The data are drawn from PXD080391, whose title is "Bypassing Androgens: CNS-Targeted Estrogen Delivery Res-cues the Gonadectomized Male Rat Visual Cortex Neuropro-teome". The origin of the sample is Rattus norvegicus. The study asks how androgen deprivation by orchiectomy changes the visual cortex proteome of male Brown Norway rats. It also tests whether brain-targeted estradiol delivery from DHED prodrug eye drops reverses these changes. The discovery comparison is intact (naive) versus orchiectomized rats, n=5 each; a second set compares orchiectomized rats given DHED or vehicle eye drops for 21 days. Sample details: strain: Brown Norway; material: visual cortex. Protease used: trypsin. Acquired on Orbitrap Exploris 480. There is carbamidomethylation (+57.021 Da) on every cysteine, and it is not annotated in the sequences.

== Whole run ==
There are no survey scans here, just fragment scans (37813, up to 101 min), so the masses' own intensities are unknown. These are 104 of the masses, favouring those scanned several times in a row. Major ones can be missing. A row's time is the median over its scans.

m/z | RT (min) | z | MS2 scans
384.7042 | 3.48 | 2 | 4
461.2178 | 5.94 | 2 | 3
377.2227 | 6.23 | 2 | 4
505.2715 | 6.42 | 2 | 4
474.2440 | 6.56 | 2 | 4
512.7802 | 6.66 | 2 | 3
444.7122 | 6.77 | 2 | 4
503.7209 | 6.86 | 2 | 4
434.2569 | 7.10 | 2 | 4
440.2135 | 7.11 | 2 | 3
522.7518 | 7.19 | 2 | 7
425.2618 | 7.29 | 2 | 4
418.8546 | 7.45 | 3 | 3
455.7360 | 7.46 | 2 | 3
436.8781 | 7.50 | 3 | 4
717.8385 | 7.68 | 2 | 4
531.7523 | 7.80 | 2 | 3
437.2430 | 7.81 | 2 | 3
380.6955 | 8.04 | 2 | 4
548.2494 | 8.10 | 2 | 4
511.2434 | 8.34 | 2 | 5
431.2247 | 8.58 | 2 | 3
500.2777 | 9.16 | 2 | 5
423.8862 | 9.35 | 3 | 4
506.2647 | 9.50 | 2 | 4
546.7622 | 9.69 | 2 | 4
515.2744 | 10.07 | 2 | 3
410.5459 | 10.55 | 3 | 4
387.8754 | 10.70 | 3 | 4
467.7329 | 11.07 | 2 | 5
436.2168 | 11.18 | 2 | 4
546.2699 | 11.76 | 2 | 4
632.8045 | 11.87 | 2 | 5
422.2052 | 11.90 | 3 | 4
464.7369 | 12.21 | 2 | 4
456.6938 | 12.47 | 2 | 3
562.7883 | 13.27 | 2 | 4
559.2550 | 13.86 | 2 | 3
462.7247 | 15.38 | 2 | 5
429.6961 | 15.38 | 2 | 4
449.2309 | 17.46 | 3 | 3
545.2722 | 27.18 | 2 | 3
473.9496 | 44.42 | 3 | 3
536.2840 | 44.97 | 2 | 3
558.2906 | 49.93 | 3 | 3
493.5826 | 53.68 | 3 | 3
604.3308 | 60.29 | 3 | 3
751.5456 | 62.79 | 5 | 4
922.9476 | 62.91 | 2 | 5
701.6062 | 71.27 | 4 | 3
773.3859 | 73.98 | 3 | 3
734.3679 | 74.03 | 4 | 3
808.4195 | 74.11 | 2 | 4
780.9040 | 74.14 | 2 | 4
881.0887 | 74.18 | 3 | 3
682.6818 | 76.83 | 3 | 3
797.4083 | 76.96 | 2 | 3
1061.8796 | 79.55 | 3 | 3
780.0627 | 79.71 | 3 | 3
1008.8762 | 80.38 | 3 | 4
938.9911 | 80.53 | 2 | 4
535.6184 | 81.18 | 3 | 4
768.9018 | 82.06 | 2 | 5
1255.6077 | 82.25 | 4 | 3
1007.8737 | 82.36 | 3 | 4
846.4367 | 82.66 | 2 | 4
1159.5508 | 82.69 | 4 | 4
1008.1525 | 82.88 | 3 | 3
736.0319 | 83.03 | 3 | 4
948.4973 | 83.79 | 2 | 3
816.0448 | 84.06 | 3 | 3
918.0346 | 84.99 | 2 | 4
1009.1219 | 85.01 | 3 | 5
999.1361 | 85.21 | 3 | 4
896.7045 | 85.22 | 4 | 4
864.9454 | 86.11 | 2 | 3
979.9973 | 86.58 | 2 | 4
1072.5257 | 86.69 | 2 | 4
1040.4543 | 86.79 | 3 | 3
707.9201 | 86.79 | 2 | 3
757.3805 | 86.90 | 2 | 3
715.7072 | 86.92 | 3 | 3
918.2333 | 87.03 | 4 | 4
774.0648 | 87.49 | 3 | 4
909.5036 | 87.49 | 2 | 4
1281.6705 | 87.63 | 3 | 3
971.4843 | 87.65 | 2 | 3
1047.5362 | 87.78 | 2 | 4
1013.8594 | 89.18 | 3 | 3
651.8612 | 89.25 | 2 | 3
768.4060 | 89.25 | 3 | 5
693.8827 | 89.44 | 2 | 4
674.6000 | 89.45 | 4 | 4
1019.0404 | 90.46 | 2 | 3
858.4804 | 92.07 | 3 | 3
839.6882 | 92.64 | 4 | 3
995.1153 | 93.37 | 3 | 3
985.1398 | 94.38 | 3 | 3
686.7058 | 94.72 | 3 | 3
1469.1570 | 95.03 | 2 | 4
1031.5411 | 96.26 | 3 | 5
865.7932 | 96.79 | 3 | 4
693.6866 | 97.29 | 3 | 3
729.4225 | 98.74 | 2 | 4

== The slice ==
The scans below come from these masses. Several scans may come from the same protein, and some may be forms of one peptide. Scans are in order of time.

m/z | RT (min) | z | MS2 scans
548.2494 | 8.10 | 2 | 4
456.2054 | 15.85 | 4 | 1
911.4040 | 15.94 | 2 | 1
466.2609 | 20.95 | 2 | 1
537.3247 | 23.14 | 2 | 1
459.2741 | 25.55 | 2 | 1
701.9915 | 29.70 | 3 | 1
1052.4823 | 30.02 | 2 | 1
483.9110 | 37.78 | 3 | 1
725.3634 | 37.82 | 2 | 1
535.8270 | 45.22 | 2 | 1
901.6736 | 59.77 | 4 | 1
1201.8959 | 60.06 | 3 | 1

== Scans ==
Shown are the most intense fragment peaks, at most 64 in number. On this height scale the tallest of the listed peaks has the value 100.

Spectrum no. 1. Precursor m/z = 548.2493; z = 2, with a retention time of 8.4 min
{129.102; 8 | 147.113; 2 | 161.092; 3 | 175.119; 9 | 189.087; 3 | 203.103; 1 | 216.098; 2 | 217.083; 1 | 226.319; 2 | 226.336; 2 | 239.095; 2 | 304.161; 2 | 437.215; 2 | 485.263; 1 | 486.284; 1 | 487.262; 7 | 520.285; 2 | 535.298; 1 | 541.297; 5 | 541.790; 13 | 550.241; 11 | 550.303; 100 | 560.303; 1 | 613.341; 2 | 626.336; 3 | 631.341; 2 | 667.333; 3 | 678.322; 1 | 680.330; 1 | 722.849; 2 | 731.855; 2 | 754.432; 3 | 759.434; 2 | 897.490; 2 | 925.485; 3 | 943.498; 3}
Leading candidate: ESTTSEQSAR (prob. 60%) / something unlisted (prob. 40%)
Protein: ATP synthase F(1) complex subunit gamma, mitochondrial (Atp5f1c, P35435), if the peptide is right
Labelled peaks: [(175.119, "y1"), (217.083, "b2"), (189.087, "a2")]

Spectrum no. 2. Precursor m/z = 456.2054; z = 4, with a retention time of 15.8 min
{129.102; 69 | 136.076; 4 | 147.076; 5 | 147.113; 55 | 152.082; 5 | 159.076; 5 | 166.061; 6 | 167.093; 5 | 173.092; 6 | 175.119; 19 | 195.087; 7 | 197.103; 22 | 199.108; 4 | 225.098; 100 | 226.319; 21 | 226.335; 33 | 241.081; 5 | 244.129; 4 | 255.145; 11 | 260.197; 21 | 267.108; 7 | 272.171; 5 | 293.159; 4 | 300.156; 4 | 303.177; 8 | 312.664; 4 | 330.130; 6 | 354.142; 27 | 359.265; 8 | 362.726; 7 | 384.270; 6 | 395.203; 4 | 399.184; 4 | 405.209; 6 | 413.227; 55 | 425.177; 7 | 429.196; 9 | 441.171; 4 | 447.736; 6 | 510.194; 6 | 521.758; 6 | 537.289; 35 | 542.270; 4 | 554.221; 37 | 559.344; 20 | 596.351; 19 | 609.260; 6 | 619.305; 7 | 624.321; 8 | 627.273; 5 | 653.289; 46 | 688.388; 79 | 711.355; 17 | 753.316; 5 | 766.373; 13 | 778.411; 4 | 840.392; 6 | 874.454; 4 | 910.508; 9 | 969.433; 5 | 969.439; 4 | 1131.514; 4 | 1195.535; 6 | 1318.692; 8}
Leading candidate: VSEHSSPEEESSPHQR (prob. 90%)
Protein: Protein phosphatase 1 regulatory subunit 1B (Ppp1r1b, Q6J4I0)
Labelled peaks: [(175.119, "y1"), (303.177, "y2"), (537.289, "y4"), (624.321, "y5"), (312.664, "y5^2"), (711.355, "y6"), (840.392, "y7"), (969.439, "y8"), (1195.535, "y10"), (399.184, "y10^3"), (627.273, "b6"), (609.260, "b6-18")]
Looks chimeric with: SHEAEVLK, 2+, precursor 456.74. Ions: y1 147.113, b2 225.098, y2 260.197, b3 354.142, y3 359.265, b4 425.177, b5 554.221, y5 559.344, b6 653.289, y6 688.388, b7 766.373

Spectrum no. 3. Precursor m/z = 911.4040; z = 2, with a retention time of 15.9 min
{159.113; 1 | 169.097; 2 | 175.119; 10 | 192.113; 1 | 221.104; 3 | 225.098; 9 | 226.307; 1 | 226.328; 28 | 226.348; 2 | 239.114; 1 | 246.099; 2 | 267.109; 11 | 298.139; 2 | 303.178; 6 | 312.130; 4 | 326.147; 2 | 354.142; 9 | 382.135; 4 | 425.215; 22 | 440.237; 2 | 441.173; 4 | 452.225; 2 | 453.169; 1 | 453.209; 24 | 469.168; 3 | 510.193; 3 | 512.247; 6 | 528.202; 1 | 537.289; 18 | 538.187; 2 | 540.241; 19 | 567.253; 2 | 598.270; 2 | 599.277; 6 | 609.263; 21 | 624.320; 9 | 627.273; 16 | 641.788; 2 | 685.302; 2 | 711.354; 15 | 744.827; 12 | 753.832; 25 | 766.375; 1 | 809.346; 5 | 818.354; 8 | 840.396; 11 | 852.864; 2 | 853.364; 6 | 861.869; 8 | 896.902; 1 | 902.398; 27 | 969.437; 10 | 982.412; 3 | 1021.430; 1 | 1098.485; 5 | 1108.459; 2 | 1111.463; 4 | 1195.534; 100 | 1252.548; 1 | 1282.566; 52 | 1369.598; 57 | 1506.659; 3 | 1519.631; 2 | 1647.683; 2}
The same neutral mass as scan 2, at another charge and at about the same time. Shared peaks include scan 2's y1, y2, y4, y5, y6, y7, y8 and y10.
Leading candidate: VSEHSSPEEESSPHQR (prob. 99%)
Protein: Protein phosphatase 1 regulatory subunit 1B (Ppp1r1b, Q6J4I0)
Labelled peaks: [(175.119, "y1"), (303.178, "y2"), (440.237, "y3"), (537.289, "y4"), (624.320, "y5"), (711.354, "y6"), (840.396, "y7"), (969.437, "y8"), (1098.485, "y9"), (1195.534, "y10"), (598.270, "y10^2"), (1282.566, "y11"), (641.788, "y11^2"), (1369.598, "y12"), (685.302, "y12^2"), (1506.659, "y13"), (753.832, "y13^2"), (818.354, "y14^2"), (861.869, "y15^2"), (453.209, "b4"), (540.241, "b5"), (627.273, "b6"), (853.364, "b8"), (982.412, "b9"), (1111.463, "b10"), (1519.631, "b14"), (1647.683, "b15"), (744.827, "y13-18^2"), (809.346, "y14-18^2"), (852.864, "y15-18^2"), (169.097, "b2-18"), (298.139, "b3-18"), (609.263, "b6-18"), (159.113, "a2"), (425.215, "a4"), (512.247, "a5"), (599.277, "a6"), (902.398, "p-18^2"), (225.098, "internal-HS"), (239.114, "internal-EH-28"), (267.109, "internal-EH"), (312.130, "internal-HSS"), (354.142, "internal-SEH"), (441.173, "internal-SEHS")]

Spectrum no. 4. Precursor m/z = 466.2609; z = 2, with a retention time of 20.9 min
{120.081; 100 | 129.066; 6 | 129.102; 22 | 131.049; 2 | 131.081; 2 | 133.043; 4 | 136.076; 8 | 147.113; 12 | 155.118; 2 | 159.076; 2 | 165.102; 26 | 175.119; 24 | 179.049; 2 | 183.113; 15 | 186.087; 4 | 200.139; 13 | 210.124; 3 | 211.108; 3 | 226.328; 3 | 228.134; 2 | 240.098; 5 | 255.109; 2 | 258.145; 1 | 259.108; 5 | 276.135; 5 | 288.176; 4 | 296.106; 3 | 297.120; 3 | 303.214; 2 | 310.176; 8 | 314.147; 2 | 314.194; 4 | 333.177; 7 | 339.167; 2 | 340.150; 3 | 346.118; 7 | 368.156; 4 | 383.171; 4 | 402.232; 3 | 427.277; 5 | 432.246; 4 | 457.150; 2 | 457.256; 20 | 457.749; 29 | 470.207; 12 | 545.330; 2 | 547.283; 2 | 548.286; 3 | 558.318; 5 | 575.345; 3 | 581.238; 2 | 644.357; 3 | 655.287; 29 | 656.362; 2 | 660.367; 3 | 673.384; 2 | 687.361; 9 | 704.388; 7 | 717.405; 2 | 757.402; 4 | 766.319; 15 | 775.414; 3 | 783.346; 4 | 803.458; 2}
Leading candidate: QVEMIRR (prob. 99%)
Protein: Protein phosphatase 1 regulatory subunit 1B (Ppp1r1b, Q6J4I0)
Labelled peaks: [(175.119, "y1"), (575.345, "y4"), (288.176, "y4^2"), (704.388, "y5"), (803.458, "y6"), (402.232, "y6^2"), (228.134, "b2"), (757.402, "b6"), (314.194, "y2-17"), (427.277, "y3-17"), (558.318, "y4-17"), (687.361, "y5-17"), (210.124, "b2-18"), (211.108, "b2-17"), (339.167, "b3-18"), (340.150, "b3-17"), (470.207, "b4-18"), (200.139, "a2"), (457.256, "p-18^2"), (457.749, "p-17^2")]

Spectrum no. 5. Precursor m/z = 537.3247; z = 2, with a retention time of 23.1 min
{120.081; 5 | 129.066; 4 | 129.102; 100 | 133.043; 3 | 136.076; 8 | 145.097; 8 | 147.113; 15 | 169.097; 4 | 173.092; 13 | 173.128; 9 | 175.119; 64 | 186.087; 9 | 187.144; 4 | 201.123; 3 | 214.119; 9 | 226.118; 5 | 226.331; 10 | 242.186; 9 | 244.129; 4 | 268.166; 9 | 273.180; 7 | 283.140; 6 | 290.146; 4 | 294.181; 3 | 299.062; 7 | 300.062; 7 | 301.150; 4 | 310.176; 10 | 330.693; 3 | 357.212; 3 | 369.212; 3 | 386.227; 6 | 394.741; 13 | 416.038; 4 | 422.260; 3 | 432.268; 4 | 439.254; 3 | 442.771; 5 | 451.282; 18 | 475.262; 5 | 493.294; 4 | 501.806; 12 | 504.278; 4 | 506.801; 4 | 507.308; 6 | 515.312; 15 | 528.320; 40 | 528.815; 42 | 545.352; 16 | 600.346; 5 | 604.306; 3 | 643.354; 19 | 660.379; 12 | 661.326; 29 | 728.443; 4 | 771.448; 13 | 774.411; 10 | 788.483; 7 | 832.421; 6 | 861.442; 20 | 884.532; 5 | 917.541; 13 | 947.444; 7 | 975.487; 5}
Leading candidate: ATLKDITRR (prob. 99%)
Protein: ATP synthase F(1) complex subunit gamma, mitochondrial (Atp5f1c, P35435)
Labelled peaks: [(175.119, "y1"), (432.268, "y3"), (545.352, "y4"), (273.180, "y4^2"), (660.379, "y5"), (330.693, "y5^2"), (394.741, "y6^2"), (451.282, "y7^2"), (501.806, "y8^2"), (173.092, "b2"), (643.354, "y5-17"), (771.448, "y6-17"), (386.227, "y6-17^2"), (884.532, "y7-17"), (442.771, "y7-17^2"), (493.294, "y8-17^2"), (268.166, "b3-18"), (145.097, "a2"), (528.320, "p-18^2"), (528.815, "p-17^2"), (242.186, "internal-LK"), (244.129, "internal-KD"), (357.212, "internal-LKD")]
Looks chimeric with: VNSLGETAQR, 2+, precursor 537.78. Ions: b2 214.119, b3 301.150, y4 475.262, y5 604.306, y6 661.326, y7 774.411, y8 861.442, y9 975.487

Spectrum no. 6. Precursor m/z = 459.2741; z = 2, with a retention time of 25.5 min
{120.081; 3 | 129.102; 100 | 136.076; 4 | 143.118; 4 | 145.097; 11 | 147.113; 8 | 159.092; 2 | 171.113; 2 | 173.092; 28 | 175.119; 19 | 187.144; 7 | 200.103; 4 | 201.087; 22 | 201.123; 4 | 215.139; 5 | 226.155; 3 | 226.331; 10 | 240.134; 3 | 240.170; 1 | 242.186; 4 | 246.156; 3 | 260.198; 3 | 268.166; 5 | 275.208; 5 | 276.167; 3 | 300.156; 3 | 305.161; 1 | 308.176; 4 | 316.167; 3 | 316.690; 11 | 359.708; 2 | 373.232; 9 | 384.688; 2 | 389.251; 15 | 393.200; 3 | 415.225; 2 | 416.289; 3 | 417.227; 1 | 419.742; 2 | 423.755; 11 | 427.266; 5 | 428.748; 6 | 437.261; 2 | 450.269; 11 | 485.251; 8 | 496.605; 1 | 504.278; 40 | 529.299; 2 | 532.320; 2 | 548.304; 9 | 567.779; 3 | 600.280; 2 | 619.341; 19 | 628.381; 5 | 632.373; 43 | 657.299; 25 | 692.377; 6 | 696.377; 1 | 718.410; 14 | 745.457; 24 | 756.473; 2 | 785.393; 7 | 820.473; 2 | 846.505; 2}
Against scan 5, this peptide measures about 156.10 Da lighter. The peaks in common include that scan's b2 and y1. Shifted by that mass, divided by the ion's charge: that scan's y3 to 276.167 (y2 here), y4 to 389.251 (y3 here), y5 to 504.278 (y4 here), y6^2 to 316.690 (y5^2 here), y7^2 to 373.232 (y6^2 here).
Leading candidate: ATLKDITR (prob. 99%)
Protein: ATP synthase F(1) complex subunit gamma, mitochondrial (Atp5f1c, P35435)
Labelled peaks: [(175.119, "y1"), (276.167, "y2"), (389.251, "y3"), (504.278, "y4"), (632.373, "y5"), (316.690, "y5^2"), (745.457, "y6"), (373.232, "y6^2"), (846.505, "y7"), (423.755, "y7^2"), (173.092, "b2"), (529.299, "b5"), (308.176, "y5-17^2"), (268.166, "b3-18"), (145.097, "a2"), (450.269, "p-18^2"), (187.144, "internal-TL-28"), (215.139, "internal-TL"), (242.186, "internal-LK")]
Looks chimeric with: MKGDYFR, 2+, precursor 458.72. Ions: y3 485.251, y4 600.280, y5 657.299, y6 785.393

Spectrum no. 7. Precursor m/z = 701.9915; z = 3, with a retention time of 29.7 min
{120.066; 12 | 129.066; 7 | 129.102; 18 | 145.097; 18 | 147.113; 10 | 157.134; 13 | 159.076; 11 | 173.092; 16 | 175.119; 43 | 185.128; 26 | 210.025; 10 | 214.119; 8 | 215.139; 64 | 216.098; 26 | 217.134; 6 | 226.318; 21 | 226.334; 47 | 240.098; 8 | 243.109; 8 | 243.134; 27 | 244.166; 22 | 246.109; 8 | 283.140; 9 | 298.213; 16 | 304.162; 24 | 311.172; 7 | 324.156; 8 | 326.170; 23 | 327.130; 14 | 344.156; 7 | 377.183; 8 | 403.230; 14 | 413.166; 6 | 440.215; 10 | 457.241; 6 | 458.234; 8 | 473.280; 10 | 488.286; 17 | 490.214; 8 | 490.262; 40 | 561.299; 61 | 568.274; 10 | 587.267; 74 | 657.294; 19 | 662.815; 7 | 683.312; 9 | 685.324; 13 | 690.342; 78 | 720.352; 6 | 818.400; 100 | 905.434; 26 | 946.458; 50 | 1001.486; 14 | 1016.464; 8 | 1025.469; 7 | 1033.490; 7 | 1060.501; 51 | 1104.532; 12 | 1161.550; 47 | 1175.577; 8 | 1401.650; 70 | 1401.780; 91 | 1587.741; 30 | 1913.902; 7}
Leading candidate: ATQSEPGEEPRHPTPPESGT (prob. 90%)
Protein: Protein phosphatase 1 regulatory subunit 1B (Ppp1r1b, Q6J4I0)
Labelled peaks: [(120.066, "y1"), (490.214, "y5"), (587.267, "y6"), (1175.577, "y11"), (1587.741, "y15"), (173.092, "b2"), (159.076, "y2-18"), (246.109, "y3-18"), (283.140, "b3-18"), (145.097, "a2")]
Looks chimeric with: ELTNQQEASVER, 2+, precursor 702.34. Ions: y1 175.119, b2 243.134, y2 304.162, y3 403.230, y4 490.262, y5 561.299, y6 690.342, y7 818.400, y8 946.458, y9 1060.501, y10 1161.550

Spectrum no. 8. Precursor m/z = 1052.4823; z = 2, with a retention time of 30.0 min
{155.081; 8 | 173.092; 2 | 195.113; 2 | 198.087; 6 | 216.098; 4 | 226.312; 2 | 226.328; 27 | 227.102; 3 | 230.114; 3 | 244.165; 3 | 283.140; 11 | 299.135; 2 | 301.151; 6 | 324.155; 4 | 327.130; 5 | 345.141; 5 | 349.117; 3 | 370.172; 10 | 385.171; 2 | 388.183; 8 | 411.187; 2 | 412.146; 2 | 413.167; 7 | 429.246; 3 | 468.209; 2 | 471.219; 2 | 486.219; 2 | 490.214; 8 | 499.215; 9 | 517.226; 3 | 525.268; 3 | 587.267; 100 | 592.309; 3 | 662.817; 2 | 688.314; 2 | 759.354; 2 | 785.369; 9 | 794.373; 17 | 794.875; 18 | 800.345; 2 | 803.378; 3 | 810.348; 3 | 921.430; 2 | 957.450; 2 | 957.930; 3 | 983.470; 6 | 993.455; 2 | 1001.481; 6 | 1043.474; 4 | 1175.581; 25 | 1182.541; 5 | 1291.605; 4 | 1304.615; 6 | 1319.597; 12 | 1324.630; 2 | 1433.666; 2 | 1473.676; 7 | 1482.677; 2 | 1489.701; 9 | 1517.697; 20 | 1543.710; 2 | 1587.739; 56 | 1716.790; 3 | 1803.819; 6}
Same neutral mass as scan 7, in a different charge state and at about the same time. Shared peaks include scan 7's b2, y5, y6, y11 and y15.
Leading candidate: ATQSEPGEEPRHPTPPESGT (prob. 99%)
Protein: Protein phosphatase 1 regulatory subunit 1B (Ppp1r1b, Q6J4I0)
Labelled peaks: [(490.214, "y5"), (587.267, "y6"), (688.314, "y7"), (785.369, "y8"), (1175.581, "y11"), (1304.615, "y12"), (1433.666, "y13"), (1587.739, "y15"), (794.373, "y15^2"), (1716.790, "y16"), (1803.819, "y17"), (173.092, "b2"), (301.151, "b3"), (388.183, "b4"), (517.226, "b5"), (800.345, "b8"), (1182.541, "b11"), (1319.597, "b12"), (1517.697, "b14"), (759.354, "b14^2"), (957.930, "y18-17^2"), (155.081, "b2-18"), (283.140, "b3-18"), (370.172, "b4-18"), (499.215, "b5-18"), (1291.605, "a12"), (1489.701, "a14"), (1043.474, "p-18^2"), (195.113, "internal-PP"), (198.087, "internal-QS-18"), (216.098, "internal-QS"), (227.102, "internal-EP"), (230.114, "internal-TQ"), (324.155, "internal-PPE"), (327.130, "internal-QSE-18"), (345.141, "internal-QSE"), (411.187, "internal-PPES"), (413.167, "internal-EPGE"), (468.209, "internal-PPESG"), (794.875, "y15^2 iso1")]

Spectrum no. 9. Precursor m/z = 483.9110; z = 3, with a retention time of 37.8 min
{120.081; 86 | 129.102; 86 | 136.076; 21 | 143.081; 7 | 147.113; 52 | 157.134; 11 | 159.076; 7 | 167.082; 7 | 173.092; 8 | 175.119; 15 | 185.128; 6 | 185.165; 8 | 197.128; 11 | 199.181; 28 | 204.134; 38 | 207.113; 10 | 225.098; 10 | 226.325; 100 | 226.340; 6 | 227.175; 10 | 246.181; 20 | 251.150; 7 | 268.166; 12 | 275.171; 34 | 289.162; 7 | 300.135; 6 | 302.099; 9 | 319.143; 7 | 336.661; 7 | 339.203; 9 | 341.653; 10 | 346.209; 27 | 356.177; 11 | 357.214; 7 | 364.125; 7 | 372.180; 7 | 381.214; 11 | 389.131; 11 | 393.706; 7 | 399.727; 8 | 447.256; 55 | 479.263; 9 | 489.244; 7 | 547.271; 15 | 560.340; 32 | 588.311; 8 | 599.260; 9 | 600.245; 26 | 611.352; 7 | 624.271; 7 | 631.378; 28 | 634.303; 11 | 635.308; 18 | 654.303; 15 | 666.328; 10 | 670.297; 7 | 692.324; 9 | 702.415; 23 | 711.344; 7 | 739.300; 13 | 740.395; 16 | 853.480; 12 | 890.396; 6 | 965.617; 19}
Leading candidate: QMKNDMAALTAAGK (prob. 99%)
Protein: ATP synthase F(1) complex subunit gamma, mitochondrial (Atp5f1c, P35435)
Labelled peaks: [(147.113, "y1"), (204.134, "y2"), (275.171, "y3"), (346.209, "y4"), (447.256, "y5"), (560.340, "y6"), (631.378, "y7"), (702.415, "y8"), (129.102, "y1-18"), (599.260, "b5-18"), (600.245, "b5-17"), (300.135, "b5-18^2"), (357.214, "internal-AALT")]

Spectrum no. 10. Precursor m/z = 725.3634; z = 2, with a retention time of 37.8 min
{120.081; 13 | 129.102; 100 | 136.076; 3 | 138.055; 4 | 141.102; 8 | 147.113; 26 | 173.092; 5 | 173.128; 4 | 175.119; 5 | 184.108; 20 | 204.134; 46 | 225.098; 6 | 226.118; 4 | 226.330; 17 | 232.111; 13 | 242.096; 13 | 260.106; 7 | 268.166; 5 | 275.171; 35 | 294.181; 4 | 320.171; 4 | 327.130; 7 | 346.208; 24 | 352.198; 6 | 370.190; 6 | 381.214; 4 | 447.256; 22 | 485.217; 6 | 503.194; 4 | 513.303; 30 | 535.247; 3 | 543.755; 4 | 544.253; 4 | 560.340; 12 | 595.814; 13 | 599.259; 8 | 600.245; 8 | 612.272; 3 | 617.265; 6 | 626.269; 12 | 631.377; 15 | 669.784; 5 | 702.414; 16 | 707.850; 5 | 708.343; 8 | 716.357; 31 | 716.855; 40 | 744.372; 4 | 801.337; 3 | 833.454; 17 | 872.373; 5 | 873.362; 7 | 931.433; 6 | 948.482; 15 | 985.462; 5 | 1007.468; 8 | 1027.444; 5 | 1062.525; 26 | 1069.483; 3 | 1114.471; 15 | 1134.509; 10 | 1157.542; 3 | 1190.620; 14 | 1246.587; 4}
Same neutral mass as scan 9, at another charge and at about the same time. Shared peaks include that scan's y1, y2, y3, y4, y5, y6, y7 and y8.
Leading candidate: QMKNDMAALTAAGK (prob. 99%)
Protein: ATP synthase F(1) complex subunit gamma, mitochondrial (Atp5f1c, P35435)
Labelled peaks: [(147.113, "y1"), (204.134, "y2"), (275.171, "y3"), (346.208, "y4"), (447.256, "y5"), (560.340, "y6"), (631.377, "y7"), (702.414, "y8"), (833.454, "y9"), (948.482, "y10"), (1062.525, "y11"), (1190.620, "y12"), (595.814, "y12^2"), (260.106, "b2"), (617.265, "b5"), (1246.587, "b12"), (129.102, "y1-18"), (242.096, "b2-18"), (370.190, "b3-18"), (485.217, "b4-17"), (599.259, "b5-18"), (600.245, "b5-17"), (801.337, "b7-18"), (872.373, "b8-18"), (873.362, "b8-17"), (985.462, "b9-18"), (543.755, "b10-18^2"), (544.253, "b10-17^2"), (1157.542, "b11-18"), (232.111, "a2"), (716.357, "p-18^2"), (716.855, "p-17^2"), (173.092, "internal-TA")]

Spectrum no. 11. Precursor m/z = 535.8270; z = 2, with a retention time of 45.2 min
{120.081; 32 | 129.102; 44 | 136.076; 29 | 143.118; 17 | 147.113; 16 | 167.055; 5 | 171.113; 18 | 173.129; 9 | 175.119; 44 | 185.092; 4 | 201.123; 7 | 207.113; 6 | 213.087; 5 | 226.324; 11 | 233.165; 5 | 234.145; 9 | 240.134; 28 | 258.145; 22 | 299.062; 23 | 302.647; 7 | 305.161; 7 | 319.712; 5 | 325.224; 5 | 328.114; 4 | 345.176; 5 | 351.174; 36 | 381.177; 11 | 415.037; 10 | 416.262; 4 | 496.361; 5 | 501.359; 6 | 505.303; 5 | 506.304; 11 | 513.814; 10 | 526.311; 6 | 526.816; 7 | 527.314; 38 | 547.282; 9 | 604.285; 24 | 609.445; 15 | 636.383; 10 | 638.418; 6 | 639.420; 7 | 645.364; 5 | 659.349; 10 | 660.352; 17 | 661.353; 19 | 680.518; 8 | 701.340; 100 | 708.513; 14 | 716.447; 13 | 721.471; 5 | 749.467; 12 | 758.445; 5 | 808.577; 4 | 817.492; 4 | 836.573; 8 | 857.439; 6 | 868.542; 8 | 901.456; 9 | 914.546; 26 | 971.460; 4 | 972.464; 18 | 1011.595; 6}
Leading candidate: RPTPALLFR (prob. 99%)
Protein: Protein phosphatase 1 regulatory subunit 1B (Ppp1r1b, Q6J4I0)
Labelled peaks: [(175.119, "y1"), (716.447, "y6"), (817.492, "y7"), (914.546, "y8"), (636.383, "b6"), (749.467, "b7"), (305.161, "y2-17"), (721.471, "a7"), (526.816, "p-18^2"), (527.314, "p-17^2"), (120.081, "immonium F")]
Looks chimeric with: GLSLPPACTR, 2+, precursor 536.28. Ions: b2 171.113, b3 258.145, y5 604.285, y6 701.340, y8 901.456

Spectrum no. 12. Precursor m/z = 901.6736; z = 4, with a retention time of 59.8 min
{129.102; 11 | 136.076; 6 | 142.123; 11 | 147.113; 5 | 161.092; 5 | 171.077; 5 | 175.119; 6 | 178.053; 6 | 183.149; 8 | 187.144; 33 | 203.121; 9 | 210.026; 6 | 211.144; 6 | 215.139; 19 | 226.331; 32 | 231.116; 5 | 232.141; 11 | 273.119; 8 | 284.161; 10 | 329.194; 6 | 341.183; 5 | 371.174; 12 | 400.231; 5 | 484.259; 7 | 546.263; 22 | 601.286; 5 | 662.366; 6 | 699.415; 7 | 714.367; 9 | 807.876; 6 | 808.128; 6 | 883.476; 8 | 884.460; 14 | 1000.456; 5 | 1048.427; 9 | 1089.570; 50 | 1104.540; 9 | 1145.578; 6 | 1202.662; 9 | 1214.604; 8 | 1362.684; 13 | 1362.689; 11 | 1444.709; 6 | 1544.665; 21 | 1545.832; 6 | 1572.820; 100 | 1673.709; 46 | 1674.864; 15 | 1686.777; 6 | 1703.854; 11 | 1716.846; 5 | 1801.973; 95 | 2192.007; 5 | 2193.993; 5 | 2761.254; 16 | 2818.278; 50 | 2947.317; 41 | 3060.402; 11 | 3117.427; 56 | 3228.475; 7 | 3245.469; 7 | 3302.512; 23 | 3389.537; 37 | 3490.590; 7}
Leading candidate: LTSGQGLEGPWERPPPLDEPQRDGNSEDQGEGR (prob. 90%)
Protein: Protein phosphatase 1 regulatory subunit 1B (Ppp1r1b, Q6J4I0)
Labelled peaks: [(175.119, "y1"), (232.141, "y2"), (546.263, "y5"), (1048.427, "y10"), (1544.665, "y14"), (1673.709, "y15"), (2761.254, "y24"), (2818.278, "y25"), (2947.317, "y26"), (3060.402, "y27"), (3117.427, "y28"), (3245.469, "y29"), (3302.512, "y30"), (3389.537, "y31"), (3490.590, "y32"), (215.139, "b2"), (1686.777, "b31^2"), (3228.475, "y29-17"), (284.161, "b3-18"), (341.183, "b4-18"), (187.144, "a2"), (183.149, "internal-PL-28"), (211.144, "internal-PL"), (273.119, "internal-SGQ")]
Looks chimeric with: VMPICLPSKDYVAPGR, 2+, precursor 901.97. Ions: b2 231.116, y3 329.194, y4 400.231, b5 601.286, y6 662.366, b6 714.367, y10 1089.570, y12 1362.684, y14 1572.820, y15 1703.854

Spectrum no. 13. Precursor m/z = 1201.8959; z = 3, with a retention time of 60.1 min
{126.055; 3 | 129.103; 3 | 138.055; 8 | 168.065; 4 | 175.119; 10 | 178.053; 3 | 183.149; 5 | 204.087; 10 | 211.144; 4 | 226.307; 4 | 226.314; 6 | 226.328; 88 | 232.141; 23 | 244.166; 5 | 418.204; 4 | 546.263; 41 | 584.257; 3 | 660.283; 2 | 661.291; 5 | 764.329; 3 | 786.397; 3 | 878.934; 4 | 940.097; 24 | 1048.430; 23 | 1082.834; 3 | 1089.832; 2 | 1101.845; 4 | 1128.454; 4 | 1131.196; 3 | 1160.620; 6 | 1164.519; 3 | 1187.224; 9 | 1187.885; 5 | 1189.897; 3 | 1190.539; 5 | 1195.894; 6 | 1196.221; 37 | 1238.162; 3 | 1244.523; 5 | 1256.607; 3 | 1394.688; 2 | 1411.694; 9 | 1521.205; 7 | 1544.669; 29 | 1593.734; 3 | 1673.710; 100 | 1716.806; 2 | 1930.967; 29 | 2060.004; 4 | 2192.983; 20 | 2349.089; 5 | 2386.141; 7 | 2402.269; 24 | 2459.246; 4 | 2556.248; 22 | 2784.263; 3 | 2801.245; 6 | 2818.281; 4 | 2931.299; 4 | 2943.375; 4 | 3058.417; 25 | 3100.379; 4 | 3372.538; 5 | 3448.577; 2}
Same neutral mass as scan 12, at another charge and at about the same time. The peaks in common include scan 12's y1, y2, y5, y10, y14, y15 and y25.
Leading candidate: LTSGQGLEGPWERPPPLDEPQRDGNSEDQGEGR (prob. 90%)
Protein: Protein phosphatase 1 regulatory subunit 1B (Ppp1r1b, Q6J4I0)
Labelled peaks: [(175.119, "y1"), (232.141, "y2"), (418.204, "y4"), (546.263, "y5"), (661.291, "y6"), (1048.430, "y10"), (660.283, "y12^2"), (1544.669, "y14"), (1673.710, "y15"), (2192.983, "y20"), (2349.089, "y21"), (2818.281, "y25"), (786.397, "b8"), (1411.694, "b13"), (1930.967, "b18"), (2060.004, "b19"), (2556.248, "b23"), (2943.375, "b27"), (3058.417, "b28"), (1593.734, "b29^2"), (3372.538, "b31"), (764.329, "y14-17^2"), (2801.245, "y25-17"), (3100.379, "y28-17"), (1521.205, "b28-17^2"), (1195.894, "p-18^3"), (1196.221, "p-17^3"), (183.149, "internal-PL-28"), (211.144, "internal-PL")]

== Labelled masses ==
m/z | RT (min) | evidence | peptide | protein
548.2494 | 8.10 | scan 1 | ESTTSEQSAR (uncertain) | Atp5f1c, if the peptide is right
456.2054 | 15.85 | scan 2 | VSEHSSPEEESSPHQR | Ppp1r1b
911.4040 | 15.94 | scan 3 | VSEHSSPEEESSPHQR | Ppp1r1b
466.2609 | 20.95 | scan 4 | QVEMIRR | Ppp1r1b
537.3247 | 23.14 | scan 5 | ATLKDITRR | Atp5f1c
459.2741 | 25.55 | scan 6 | ATLKDITR | Atp5f1c
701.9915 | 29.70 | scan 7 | ATQSEPGEEPRHPTPPESGT | Ppp1r1b
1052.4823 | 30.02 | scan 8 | ATQSEPGEEPRHPTPPESGT | Ppp1r1b
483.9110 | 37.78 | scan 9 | QMKNDMAALTAAGK | Atp5f1c
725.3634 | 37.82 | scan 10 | QMKNDMAALTAAGK | Atp5f1c
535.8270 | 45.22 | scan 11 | RPTPALLFR | Ppp1r1b
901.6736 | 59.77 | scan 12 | LTSGQGLEGPWERPPPLDEPQRDGNSEDQGEGR | Ppp1r1b
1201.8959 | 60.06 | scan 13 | LTSGQGLEGPWERPPPLDEPQRDGNSEDQGEGR | Ppp1r1b

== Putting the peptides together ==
- Scans 2, 3, 4, 7, 8, 11, 12 and 13: 5 peptides of Protein phosphatase 1 regulatory subunit 1B (Ppp1r1b, Q6J4I0). These scans cover residues 24-30, 32-56 and 153-205 of its 205 residues.
- Scans 5, 6, 9 and 10: 3 peptides of ATP synthase F(1) complex subunit gamma, mitochondrial (Atp5f1c, P35435). These scans cover residues 1-9 and 88-101 of its 273 residues. Scan 1 may belong here too.